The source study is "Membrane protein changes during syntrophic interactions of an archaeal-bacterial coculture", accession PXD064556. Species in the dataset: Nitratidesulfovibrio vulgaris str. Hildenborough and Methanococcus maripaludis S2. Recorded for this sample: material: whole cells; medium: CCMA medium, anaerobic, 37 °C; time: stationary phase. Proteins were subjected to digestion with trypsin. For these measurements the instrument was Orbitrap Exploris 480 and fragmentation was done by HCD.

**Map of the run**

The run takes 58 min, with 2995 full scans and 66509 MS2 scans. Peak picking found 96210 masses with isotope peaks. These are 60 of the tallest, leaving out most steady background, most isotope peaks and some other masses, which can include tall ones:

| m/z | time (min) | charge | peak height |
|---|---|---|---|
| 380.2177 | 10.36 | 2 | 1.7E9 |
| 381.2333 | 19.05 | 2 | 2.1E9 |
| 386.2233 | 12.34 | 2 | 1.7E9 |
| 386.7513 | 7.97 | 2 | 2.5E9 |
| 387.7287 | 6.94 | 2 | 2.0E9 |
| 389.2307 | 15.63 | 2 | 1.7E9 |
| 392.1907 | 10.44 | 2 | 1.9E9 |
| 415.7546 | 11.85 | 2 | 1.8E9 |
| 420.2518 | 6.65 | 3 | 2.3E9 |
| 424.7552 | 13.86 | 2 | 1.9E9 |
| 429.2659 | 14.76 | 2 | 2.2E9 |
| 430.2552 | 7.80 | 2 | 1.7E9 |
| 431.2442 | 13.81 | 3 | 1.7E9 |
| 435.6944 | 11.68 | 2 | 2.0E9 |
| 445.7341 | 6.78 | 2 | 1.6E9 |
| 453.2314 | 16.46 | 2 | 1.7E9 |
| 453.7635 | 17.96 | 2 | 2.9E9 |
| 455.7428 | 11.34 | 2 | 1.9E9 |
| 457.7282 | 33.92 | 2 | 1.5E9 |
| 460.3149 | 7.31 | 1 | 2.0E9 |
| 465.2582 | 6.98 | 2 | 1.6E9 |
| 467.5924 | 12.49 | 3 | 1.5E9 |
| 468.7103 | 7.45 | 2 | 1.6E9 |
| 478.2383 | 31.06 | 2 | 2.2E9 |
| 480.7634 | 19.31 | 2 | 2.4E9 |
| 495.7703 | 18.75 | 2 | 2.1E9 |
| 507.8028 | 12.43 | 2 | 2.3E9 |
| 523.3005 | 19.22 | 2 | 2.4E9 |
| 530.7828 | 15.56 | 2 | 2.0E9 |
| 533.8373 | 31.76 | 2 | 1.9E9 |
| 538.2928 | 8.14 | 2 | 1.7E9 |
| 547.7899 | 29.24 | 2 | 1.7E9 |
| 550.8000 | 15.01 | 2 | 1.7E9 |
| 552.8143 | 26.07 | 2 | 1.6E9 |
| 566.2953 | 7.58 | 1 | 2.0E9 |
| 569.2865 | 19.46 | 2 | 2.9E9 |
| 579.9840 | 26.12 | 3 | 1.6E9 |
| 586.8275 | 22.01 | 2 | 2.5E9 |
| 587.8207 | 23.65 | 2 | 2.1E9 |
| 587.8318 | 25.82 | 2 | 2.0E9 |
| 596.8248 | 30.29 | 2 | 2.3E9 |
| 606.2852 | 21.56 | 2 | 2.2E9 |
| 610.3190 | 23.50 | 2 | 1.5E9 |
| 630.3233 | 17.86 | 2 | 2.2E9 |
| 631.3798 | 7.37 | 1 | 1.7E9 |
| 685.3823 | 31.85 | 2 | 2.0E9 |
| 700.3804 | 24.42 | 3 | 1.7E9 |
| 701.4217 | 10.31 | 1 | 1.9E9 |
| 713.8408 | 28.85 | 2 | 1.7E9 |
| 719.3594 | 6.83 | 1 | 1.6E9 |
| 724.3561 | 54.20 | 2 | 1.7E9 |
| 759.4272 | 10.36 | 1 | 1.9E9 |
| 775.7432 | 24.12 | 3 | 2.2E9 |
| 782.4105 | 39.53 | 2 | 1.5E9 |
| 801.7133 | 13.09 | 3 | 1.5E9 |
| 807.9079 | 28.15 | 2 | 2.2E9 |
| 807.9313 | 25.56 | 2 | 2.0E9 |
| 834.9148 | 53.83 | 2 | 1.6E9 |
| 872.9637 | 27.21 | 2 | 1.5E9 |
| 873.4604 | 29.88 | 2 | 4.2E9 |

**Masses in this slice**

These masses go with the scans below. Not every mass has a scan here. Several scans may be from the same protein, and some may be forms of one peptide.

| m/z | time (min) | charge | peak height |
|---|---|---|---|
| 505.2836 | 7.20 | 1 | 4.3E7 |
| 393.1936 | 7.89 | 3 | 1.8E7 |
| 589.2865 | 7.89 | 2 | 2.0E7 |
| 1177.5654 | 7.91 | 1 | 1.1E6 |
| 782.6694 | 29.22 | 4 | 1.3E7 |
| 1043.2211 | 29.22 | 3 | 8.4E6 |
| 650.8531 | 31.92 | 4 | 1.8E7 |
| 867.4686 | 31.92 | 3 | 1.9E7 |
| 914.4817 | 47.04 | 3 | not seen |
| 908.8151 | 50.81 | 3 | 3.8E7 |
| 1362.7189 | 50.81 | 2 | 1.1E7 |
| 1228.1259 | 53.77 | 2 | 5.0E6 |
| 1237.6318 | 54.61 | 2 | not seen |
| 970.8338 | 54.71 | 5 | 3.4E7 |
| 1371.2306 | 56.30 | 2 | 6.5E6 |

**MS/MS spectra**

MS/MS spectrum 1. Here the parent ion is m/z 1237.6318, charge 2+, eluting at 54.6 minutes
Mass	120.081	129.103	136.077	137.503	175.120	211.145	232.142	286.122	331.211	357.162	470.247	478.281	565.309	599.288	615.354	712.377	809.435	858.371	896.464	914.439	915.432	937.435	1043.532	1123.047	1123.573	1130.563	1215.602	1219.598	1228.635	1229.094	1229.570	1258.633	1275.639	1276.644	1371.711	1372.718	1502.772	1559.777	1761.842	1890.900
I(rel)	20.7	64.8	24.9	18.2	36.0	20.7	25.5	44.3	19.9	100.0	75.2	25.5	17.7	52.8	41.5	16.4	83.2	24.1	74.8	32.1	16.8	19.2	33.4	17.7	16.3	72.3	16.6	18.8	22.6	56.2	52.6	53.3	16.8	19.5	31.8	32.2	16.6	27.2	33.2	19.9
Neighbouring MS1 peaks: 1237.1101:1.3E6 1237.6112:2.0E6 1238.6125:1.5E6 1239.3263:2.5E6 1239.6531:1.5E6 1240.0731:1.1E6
Labelled peaks: y1 175.120, y2 232.142, y3 331.211, y4 478.281, y5 565.309, y6 712.377, y7 809.435, y8 896.464, y9 1043.532, y10 1130.563, y11 1258.633, y12 1371.711, y13 1502.772, y14 1559.777, y16 1761.842, y17 1890.900, y21²⁺ 1123.047, y17-NH3²⁺ 937.435, immonium F 120.081, y12+i 1372.718
First choice: LP[Oxidation]GLALESDGMLQSFSPFSFVGR isolated at M+3
Match confidence: very strong, 99%
Protein: Methyl-accepting chemotaxis protein (DVU_2738, Q727W6, Nitratidesulfovibrio vulgaris)

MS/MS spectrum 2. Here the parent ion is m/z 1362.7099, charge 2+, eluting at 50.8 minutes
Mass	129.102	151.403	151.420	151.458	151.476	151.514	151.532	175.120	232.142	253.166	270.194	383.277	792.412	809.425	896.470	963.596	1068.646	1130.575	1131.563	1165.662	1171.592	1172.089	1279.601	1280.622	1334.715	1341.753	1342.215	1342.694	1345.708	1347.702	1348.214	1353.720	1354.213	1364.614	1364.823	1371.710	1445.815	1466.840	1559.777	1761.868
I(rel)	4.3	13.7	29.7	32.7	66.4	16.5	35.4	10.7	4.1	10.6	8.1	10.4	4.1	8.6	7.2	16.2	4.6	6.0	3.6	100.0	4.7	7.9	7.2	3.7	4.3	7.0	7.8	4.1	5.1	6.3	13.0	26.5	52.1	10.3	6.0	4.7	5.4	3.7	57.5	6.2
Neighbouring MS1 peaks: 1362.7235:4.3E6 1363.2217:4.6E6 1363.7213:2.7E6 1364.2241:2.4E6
Labelled peaks: y1 175.120, y2 232.142, y7 809.425, y8 896.470, y10 1130.575, y12 1371.710, y14 1559.777, y22²⁺ 1171.592, b2 270.194, b3 383.277, b9 963.596, b11 1165.662, b13 1353.720, y7-NH3 792.412, b2-NH3 253.166, prec-NH3²⁺ 1354.213, y22²⁺+i 1172.089
First choice: LRLPGLALESDGMLQSFSPFSFVGR
Match confidence: strong, 90%
Protein: Methyl-accepting chemotaxis protein (DVU_2738, Q727W6, Nitratidesulfovibrio vulgaris)

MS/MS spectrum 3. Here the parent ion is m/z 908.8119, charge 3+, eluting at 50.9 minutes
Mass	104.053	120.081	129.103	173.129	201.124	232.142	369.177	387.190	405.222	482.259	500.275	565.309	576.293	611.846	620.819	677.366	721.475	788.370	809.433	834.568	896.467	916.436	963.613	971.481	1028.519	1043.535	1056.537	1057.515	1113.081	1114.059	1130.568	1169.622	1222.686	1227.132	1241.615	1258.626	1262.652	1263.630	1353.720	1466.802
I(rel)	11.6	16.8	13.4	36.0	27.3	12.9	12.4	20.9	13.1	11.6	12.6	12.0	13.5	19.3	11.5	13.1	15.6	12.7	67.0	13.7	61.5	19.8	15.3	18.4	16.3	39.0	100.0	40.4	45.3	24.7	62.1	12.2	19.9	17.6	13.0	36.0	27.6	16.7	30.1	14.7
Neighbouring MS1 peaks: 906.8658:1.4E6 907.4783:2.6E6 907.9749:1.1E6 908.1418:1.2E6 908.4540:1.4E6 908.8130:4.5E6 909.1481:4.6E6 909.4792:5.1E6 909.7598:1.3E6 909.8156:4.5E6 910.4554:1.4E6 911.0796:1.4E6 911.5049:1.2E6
Same neutral mass as scan 2, at another charge and at about the same time. Shared peaks include scan 2's b13, y2, y7, y8 and y10.
Labelled peaks: y2 232.142, y5 565.309, y7 809.433, y7²⁺ 405.222, y8 896.467, y9 1043.535, y10 1130.568, y11 1258.626, b7 721.475, b12 1222.686, b12²⁺ 611.846, b13 1353.720, b13²⁺ 677.366, b14 1466.802, y21-H2O²⁺ 1114.059, immonium M 104.053, immonium F 120.081
First choice: LRLPGLALESDGMLQSFSPFSFVGR
Match confidence: very strong, 99%
Protein: Methyl-accepting chemotaxis protein (DVU_2738, Q727W6, Nitratidesulfovibrio vulgaris)

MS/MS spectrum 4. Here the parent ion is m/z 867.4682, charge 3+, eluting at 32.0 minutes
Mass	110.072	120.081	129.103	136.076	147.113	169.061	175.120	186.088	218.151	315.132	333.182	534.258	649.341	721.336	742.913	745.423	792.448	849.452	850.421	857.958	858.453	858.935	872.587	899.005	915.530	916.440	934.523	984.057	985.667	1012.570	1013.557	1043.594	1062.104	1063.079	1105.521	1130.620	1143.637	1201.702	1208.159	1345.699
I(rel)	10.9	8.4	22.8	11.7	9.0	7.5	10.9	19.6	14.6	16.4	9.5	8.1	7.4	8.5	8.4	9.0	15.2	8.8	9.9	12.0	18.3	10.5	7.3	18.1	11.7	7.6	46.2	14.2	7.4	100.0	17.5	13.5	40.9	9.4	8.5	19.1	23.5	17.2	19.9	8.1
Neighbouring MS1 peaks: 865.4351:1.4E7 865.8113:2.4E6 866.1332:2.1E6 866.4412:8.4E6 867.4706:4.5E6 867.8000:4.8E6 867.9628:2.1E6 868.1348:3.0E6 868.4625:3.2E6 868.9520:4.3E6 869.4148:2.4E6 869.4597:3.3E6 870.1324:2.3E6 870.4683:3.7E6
Labelled peaks: y1 175.120, y12²⁺ 742.913, y13²⁺ 792.448, y15²⁺ 899.005, y16²⁺ 934.523, y17²⁺ 984.057, y18²⁺ 1012.570, y19²⁺ 1062.104, y20²⁺ 1143.637, y21²⁺ 1208.159, b2 186.088, b3 315.132, b2-NH3 169.061, immonium H 110.072, immonium F 120.081, immonium Y 136.076
First choice: GQEYVGVANVVGQPFLTHYRPIR
Match confidence: strong, 90%
Protein: Methyl-accepting chemotaxis protein (DVU_2738, Q727W6, Nitratidesulfovibrio vulgaris)
Probably co-isolated: LFEGSASGAGLTVEGALR/2 at m/z 867.95, with b5 534.258, y7 745.423, y9 915.530, y11 1043.594, y12 1130.620

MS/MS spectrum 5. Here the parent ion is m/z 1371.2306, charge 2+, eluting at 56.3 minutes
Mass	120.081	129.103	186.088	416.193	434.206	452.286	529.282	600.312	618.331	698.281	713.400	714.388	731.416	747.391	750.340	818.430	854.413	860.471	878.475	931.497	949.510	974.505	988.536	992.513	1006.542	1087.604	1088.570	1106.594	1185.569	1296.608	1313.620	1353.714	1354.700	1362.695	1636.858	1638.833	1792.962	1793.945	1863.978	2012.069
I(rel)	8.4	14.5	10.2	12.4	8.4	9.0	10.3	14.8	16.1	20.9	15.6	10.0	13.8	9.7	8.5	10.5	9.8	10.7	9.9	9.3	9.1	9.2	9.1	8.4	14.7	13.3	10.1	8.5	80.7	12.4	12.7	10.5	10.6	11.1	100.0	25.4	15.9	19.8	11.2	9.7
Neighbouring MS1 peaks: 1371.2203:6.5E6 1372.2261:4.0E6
Labelled peaks: y8 854.413, y11 1185.569, y12 1313.620, y15 1636.858, y17 1792.962, y18 1863.978, b2 186.088, b4 434.206, b6 618.331, b7 731.416, b8 878.475, b9 949.510, b10 1006.542, y1-H2O 129.103, y12-NH3 1296.608, b4-H2O 416.193, b5-H2O 529.282, b6-H2O 600.312, b7-H2O 713.400, b7-NH3 714.388, b8-H2O 860.471, b9-H2O 931.497, b10-H2O 988.536, b11-H2O 1087.604, b11-NH3 1088.570, prec-NH3²⁺ 1362.695, immonium F 120.081
First choice: GQFTIALFAGVPLLQPSFTEMFAGAK
Match confidence: strong, 90%
Protein: Methyl-accepting chemotaxis protein (DVU_2738, Q727W6, Nitratidesulfovibrio vulgaris)

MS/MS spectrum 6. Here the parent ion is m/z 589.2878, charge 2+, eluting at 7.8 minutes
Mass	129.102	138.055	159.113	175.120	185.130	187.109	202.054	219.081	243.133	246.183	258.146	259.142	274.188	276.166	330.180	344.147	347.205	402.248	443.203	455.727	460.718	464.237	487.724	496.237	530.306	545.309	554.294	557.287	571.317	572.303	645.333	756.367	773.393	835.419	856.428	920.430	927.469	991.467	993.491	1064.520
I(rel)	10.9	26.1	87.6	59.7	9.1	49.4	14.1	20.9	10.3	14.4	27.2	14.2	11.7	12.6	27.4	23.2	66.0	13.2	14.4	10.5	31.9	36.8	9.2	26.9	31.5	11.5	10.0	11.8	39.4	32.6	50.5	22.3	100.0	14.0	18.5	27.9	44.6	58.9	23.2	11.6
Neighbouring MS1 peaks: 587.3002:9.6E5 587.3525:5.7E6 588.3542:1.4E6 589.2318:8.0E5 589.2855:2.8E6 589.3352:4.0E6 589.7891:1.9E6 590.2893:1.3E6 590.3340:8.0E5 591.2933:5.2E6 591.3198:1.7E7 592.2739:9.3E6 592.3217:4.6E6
Labelled peaks: y1 175.120, y2 274.188, y3 402.248, y4 530.306, y5 645.333, y6 773.393, y7 920.430, y7²⁺ 460.718, y8 991.467, y8²⁺ 496.237, b2 187.109, b3 258.146, y6-NH3 756.367, y7-CH4SO 856.428, y8-CH4SO 927.469, y8-CH4SO²⁺ 464.237, y8-NH3²⁺ 487.724, a2 159.113, prec-CH4SO²⁺ 557.287, int(AM[Oxidation]) 219.081
First choice: SVAM[Oxidation]QDQQVR
Match confidence: very strong, 99%
Protein: Methyl-accepting chemotaxis protein (DVU_2738, Q727W6, Nitratidesulfovibrio vulgaris)

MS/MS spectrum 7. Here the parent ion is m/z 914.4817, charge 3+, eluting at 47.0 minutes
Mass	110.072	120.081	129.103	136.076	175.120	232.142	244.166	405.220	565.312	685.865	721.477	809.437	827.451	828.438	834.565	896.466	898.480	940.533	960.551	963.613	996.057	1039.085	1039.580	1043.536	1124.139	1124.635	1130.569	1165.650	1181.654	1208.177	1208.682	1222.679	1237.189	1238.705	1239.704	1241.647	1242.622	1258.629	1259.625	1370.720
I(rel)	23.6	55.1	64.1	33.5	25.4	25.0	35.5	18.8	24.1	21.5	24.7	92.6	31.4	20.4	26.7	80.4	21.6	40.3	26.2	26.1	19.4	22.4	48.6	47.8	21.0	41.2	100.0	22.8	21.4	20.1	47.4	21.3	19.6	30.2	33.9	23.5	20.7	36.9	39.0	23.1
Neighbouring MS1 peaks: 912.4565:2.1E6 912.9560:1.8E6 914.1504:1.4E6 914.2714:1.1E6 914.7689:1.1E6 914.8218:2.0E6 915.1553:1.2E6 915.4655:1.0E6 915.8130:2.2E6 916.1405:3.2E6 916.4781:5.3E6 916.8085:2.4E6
Labelled peaks: y1 175.120, y2 232.142, y5 565.312, y7 809.437, y7²⁺ 405.220, y8 896.466, y9 1043.536, y10 1130.569, y11 1258.629, b7 721.477, b8 834.565, b9 963.613, b11 1165.650, b12 1222.679, prec²⁺ 1370.720, immonium F 120.081, y11+i 1259.625
First choice: LRLPGLALESDGM[Oxidation]LQSFSPFSFVGR isolated at M+1
Match confidence: very strong, 98%
Protein: Methyl-accepting chemotaxis protein (DVU_2738, Q727W6, Nitratidesulfovibrio vulgaris)

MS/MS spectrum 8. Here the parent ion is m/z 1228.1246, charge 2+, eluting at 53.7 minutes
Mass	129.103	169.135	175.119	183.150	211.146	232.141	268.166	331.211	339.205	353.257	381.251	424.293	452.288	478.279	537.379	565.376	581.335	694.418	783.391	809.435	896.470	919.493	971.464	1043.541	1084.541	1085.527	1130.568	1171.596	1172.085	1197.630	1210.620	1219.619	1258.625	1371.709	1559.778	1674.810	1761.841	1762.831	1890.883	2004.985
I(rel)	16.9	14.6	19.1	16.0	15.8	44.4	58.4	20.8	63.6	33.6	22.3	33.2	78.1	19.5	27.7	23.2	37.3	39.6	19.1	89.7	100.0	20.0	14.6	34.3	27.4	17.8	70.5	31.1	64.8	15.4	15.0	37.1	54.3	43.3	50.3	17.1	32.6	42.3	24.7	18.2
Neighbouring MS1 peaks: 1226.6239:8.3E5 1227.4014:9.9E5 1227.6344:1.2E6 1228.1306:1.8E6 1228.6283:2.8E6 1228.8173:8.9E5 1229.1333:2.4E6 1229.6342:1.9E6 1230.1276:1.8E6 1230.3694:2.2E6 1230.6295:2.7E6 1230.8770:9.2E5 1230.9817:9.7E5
Compared with scan 2, the neutral mass is about 269.17 Da lighter. Recurring here: scan 2's y1, y2, y7, y10, y12 and y22²⁺. Moved by the same mass: scan 2's b9 to 694.418 (b7 here), b13 to 1084.541 (b11 here).
Labelled peaks: y1 175.119, y2 232.141, y3 331.211, y4 478.279, y7 809.435, y9 1043.541, y10 1130.568, y11 1258.625, y12 1371.709, y15 1674.810, y16 1761.841, y17 1890.883, y22²⁺ 1171.596, b2 211.146, b3 268.166, b4 381.251, b5 452.288, b6 565.376, b7 694.418, b9 896.470, b11 1084.541, b12 1197.630, b15 1559.778, y20-H2O²⁺ 1085.527, a2 183.150, a4 353.257, a5 424.293, a6 537.379, prec-NH3²⁺ 1219.619, int(PGLA) 339.205, int(PGLALE) 581.335, y16+i 1762.831
First choice: LPGLALESDGMLQSFSPFSFVGR
Match confidence: very strong, 99%
Protein: Methyl-accepting chemotaxis protein (DVU_2738, Q727W6, Nitratidesulfovibrio vulgaris)

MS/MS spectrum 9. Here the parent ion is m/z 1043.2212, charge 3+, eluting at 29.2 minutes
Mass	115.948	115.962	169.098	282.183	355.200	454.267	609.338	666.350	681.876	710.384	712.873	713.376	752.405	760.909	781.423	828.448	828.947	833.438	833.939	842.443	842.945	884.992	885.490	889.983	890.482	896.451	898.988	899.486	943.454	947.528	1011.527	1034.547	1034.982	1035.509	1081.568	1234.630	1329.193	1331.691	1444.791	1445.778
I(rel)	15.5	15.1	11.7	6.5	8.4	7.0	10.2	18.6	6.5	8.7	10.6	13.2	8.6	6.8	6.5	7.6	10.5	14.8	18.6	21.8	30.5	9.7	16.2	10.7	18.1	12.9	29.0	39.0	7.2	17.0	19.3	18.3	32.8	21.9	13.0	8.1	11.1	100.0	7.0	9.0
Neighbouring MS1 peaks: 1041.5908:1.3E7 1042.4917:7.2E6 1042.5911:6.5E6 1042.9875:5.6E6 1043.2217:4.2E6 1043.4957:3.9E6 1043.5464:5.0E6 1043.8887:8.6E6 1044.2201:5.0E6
Labelled peaks: y8 947.528, y11 1234.630, y12 1331.691, y12²⁺ 666.350, b6 609.338, b7 710.384, b8 781.423, b9 896.451, b11 1081.568, b14²⁺ 681.876, b16²⁺ 760.909, b17²⁺ 842.443, b18²⁺ 898.988, y7-NH3 833.438, b4-H2O 355.200, b5-H2O 454.267, b18-H2O²⁺ 889.983, int(PA) 169.098, int(PAI) 282.183, b17²⁺+i 842.945, b18-H2O²⁺+i 890.482, b18²⁺+i 899.486
First choice: VATTVHTADGKPAIGTYIPAESPVYQAIEK
Match confidence: strong, 90%
Protein: Methyl-accepting chemotaxis protein (DVU_2738, Q727W6, Nitratidesulfovibrio vulgaris)

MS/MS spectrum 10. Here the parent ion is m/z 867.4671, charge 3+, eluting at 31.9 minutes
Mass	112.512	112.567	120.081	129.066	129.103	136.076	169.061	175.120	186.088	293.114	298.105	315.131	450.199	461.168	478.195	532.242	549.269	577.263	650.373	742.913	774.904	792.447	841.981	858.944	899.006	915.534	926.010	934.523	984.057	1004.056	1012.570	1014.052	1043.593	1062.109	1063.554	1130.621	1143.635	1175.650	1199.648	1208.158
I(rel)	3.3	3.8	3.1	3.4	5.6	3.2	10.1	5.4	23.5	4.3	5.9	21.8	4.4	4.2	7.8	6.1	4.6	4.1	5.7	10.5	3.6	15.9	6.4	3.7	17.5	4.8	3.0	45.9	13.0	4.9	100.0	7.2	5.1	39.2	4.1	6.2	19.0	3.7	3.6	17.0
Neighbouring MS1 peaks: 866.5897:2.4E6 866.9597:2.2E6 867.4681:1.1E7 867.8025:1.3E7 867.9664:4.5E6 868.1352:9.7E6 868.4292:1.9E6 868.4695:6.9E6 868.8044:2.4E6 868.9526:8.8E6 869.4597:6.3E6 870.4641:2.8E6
The same precursor as scan 4 and at about the same time. The peaks in common include scan 4's y13²⁺, y15²⁺, y16²⁺, y17²⁺, y18²⁺, y19²⁺, y20²⁺ and y21²⁺.
Labelled peaks: y1 175.120, y10²⁺ 650.373, y12²⁺ 742.913, y13²⁺ 792.447, y14²⁺ 841.981, y15²⁺ 899.006, y16²⁺ 934.523, y17²⁺ 984.057, y18²⁺ 1012.570, y19²⁺ 1062.109, y20²⁺ 1143.635, y21²⁺ 1208.158, b2 186.088, b3 315.131, b4 478.195, b5 577.263, y16-NH3²⁺ 926.010, y18-NH3²⁺ 1004.056, y21-NH3²⁺ 1199.648, b2-NH3 169.061, b3-NH3 298.105, b4-NH3 461.168, a4 450.199, a5 549.269, int(EY) 293.114, immonium F 120.081, immonium Y 136.076
First choice: GQEYVGVANVVGQPFLTHYRPIR
Match confidence: very strong, 99%
Protein: Methyl-accepting chemotaxis protein (DVU_2738, Q727W6, Nitratidesulfovibrio vulgaris)

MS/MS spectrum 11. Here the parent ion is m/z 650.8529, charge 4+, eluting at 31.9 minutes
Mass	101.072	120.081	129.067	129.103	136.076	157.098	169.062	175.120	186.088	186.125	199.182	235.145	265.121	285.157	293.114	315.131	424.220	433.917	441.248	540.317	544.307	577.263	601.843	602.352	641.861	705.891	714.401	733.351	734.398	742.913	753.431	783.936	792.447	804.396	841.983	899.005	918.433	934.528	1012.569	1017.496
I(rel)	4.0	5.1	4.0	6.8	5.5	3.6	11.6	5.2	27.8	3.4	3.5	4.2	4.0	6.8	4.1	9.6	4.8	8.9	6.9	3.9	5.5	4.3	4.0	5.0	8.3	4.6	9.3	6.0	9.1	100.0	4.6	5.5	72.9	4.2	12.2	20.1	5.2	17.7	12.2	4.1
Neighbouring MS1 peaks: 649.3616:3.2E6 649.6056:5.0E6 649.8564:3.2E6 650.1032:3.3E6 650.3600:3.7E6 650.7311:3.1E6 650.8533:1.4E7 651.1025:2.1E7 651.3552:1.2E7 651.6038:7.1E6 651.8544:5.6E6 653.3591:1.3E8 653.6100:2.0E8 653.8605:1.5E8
The same neutral mass as scan 4, at another charge and at about the same time. Recurring here: that scan's b2, b3, y1, y12²⁺, y13²⁺, y15²⁺, y16²⁺ and y18²⁺.
Labelled peaks: y1 175.120, y9²⁺ 601.843, y10³⁺ 433.917, y11²⁺ 714.401, y12²⁺ 742.913, y13²⁺ 792.447, y14²⁺ 841.983, y15²⁺ 899.005, y16²⁺ 934.528, y18²⁺ 1012.569, b2 186.088, b3 315.131, b5 577.263, b7 733.351, b8 804.396, b9 918.433, b10 1017.496, y10-NH3²⁺ 641.861, y11-NH3²⁺ 705.891, y12-NH3²⁺ 734.398, y13-NH3²⁺ 783.936, b2-NH3 169.062, int(VG-CO) 129.103, int(VG) 157.098, int(EY-CO) 265.121, int(VAN) 285.157, int(EY) 293.114, immonium Q 101.072, immonium F 120.081, immonium Y 136.076
First choice: GQEYVGVANVVGQPFLTHYRPIR
Match confidence: very strong, 99%
Protein: Methyl-accepting chemotaxis protein (DVU_2738, Q727W6, Nitratidesulfovibrio vulgaris)

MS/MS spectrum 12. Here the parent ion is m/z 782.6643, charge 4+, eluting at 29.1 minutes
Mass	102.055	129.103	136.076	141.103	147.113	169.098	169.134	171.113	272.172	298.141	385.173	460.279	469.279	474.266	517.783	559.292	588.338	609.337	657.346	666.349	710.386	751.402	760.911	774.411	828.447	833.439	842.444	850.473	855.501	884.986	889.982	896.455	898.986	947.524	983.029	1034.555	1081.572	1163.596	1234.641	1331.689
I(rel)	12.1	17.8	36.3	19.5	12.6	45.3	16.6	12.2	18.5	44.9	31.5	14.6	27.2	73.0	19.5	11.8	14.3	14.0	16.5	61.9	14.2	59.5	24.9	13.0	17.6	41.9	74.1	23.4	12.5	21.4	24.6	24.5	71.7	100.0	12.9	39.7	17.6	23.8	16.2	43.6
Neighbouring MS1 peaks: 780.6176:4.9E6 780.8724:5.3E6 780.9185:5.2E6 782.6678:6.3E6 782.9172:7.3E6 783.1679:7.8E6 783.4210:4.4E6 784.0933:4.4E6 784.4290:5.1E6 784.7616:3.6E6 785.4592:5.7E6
Same neutral mass as scan 9, in a different charge state and at about the same time. Shared peaks include scan 9's b11, b16²⁺, b17²⁺, b18²⁺, y8, y11, y12 and y12²⁺.
Labelled peaks: y1 147.113, y4 460.279, y5 588.338, y6 751.402, y7 850.473, y8 947.524, y8²⁺ 474.266, y9 1034.555, y9²⁺ 517.783, y10 1163.596, y11 1234.641, y12 1331.689, y12²⁺ 666.349, b2 171.113, b6 609.337, b7 710.386, b9 896.455, b11 1081.572, b16²⁺ 760.911, b17²⁺ 842.444, b18²⁺ 898.986, b20²⁺ 983.029, y1-H2O 129.103, y7-NH3 833.439, y12-H2O²⁺ 657.346, b18-H2O²⁺ 889.982, int(PA-CO) 141.103, int(PA) 169.098, int(PAE) 298.141, int(PAES) 385.173, int(PVYQA) 559.292, immonium E 102.055, immonium Y 136.076
First choice: VATTVHTADGKPAIGTYIPAESPVYQAIEK
Match confidence: very strong, 99%
Protein: Methyl-accepting chemotaxis protein (DVU_2738, Q727W6, Nitratidesulfovibrio vulgaris)

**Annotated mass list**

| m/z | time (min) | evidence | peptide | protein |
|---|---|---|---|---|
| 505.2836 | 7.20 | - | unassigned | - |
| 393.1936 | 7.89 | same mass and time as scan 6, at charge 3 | SVAM[Oxidation]QDQQVR | Methyl-accepting chemotaxis protein (Q727W6) |
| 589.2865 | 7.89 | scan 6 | SVAM[Oxidation]QDQQVR | Methyl-accepting chemotaxis protein (Q727W6) |
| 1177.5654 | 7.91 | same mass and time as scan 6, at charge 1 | SVAM[Oxidation]QDQQVR | Methyl-accepting chemotaxis protein (Q727W6) |
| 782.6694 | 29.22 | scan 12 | VATTVHTADGKPAIGTYIPAESPVYQAIEK | Methyl-accepting chemotaxis protein (Q727W6) |
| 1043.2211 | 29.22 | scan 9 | VATTVHTADGKPAIGTYIPAESPVYQAIEK | Methyl-accepting chemotaxis protein (Q727W6) |
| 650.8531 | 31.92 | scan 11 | GQEYVGVANVVGQPFLTHYRPIR | Methyl-accepting chemotaxis protein (Q727W6) |
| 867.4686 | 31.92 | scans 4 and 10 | GQEYVGVANVVGQPFLTHYRPIR | Methyl-accepting chemotaxis protein (Q727W6) |
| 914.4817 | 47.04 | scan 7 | LRLPGLALESDGM[Oxidation]LQSFSPFSFVGR isolated at M+1 | Methyl-accepting chemotaxis protein (Q727W6) |
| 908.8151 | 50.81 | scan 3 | LRLPGLALESDGMLQSFSPFSFVGR | Methyl-accepting chemotaxis protein (Q727W6) |
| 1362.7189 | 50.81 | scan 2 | LRLPGLALESDGMLQSFSPFSFVGR | Methyl-accepting chemotaxis protein (Q727W6) |
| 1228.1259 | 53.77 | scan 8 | LPGLALESDGMLQSFSPFSFVGR | Methyl-accepting chemotaxis protein (Q727W6) |
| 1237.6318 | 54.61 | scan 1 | LP[Oxidation]GLALESDGMLQSFSPFSFVGR isolated at M+3 | Methyl-accepting chemotaxis protein (Q727W6) |
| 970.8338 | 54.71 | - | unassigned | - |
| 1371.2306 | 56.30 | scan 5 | GQFTIALFAGVPLLQPSFTEMFAGAK | Methyl-accepting chemotaxis protein (Q727W6) |

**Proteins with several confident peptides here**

- Scans 1, 2, 3, 4, 5, 6, 7, 8, 9, 10, 11 and 12: 6 peptides of Methyl-accepting chemotaxis protein (DVU_2738, Q727W6, Nitratidesulfovibrio vulgaris). These scans cover residues 46-55, 98-122, 144-196 and 200-225 of its 801 residues.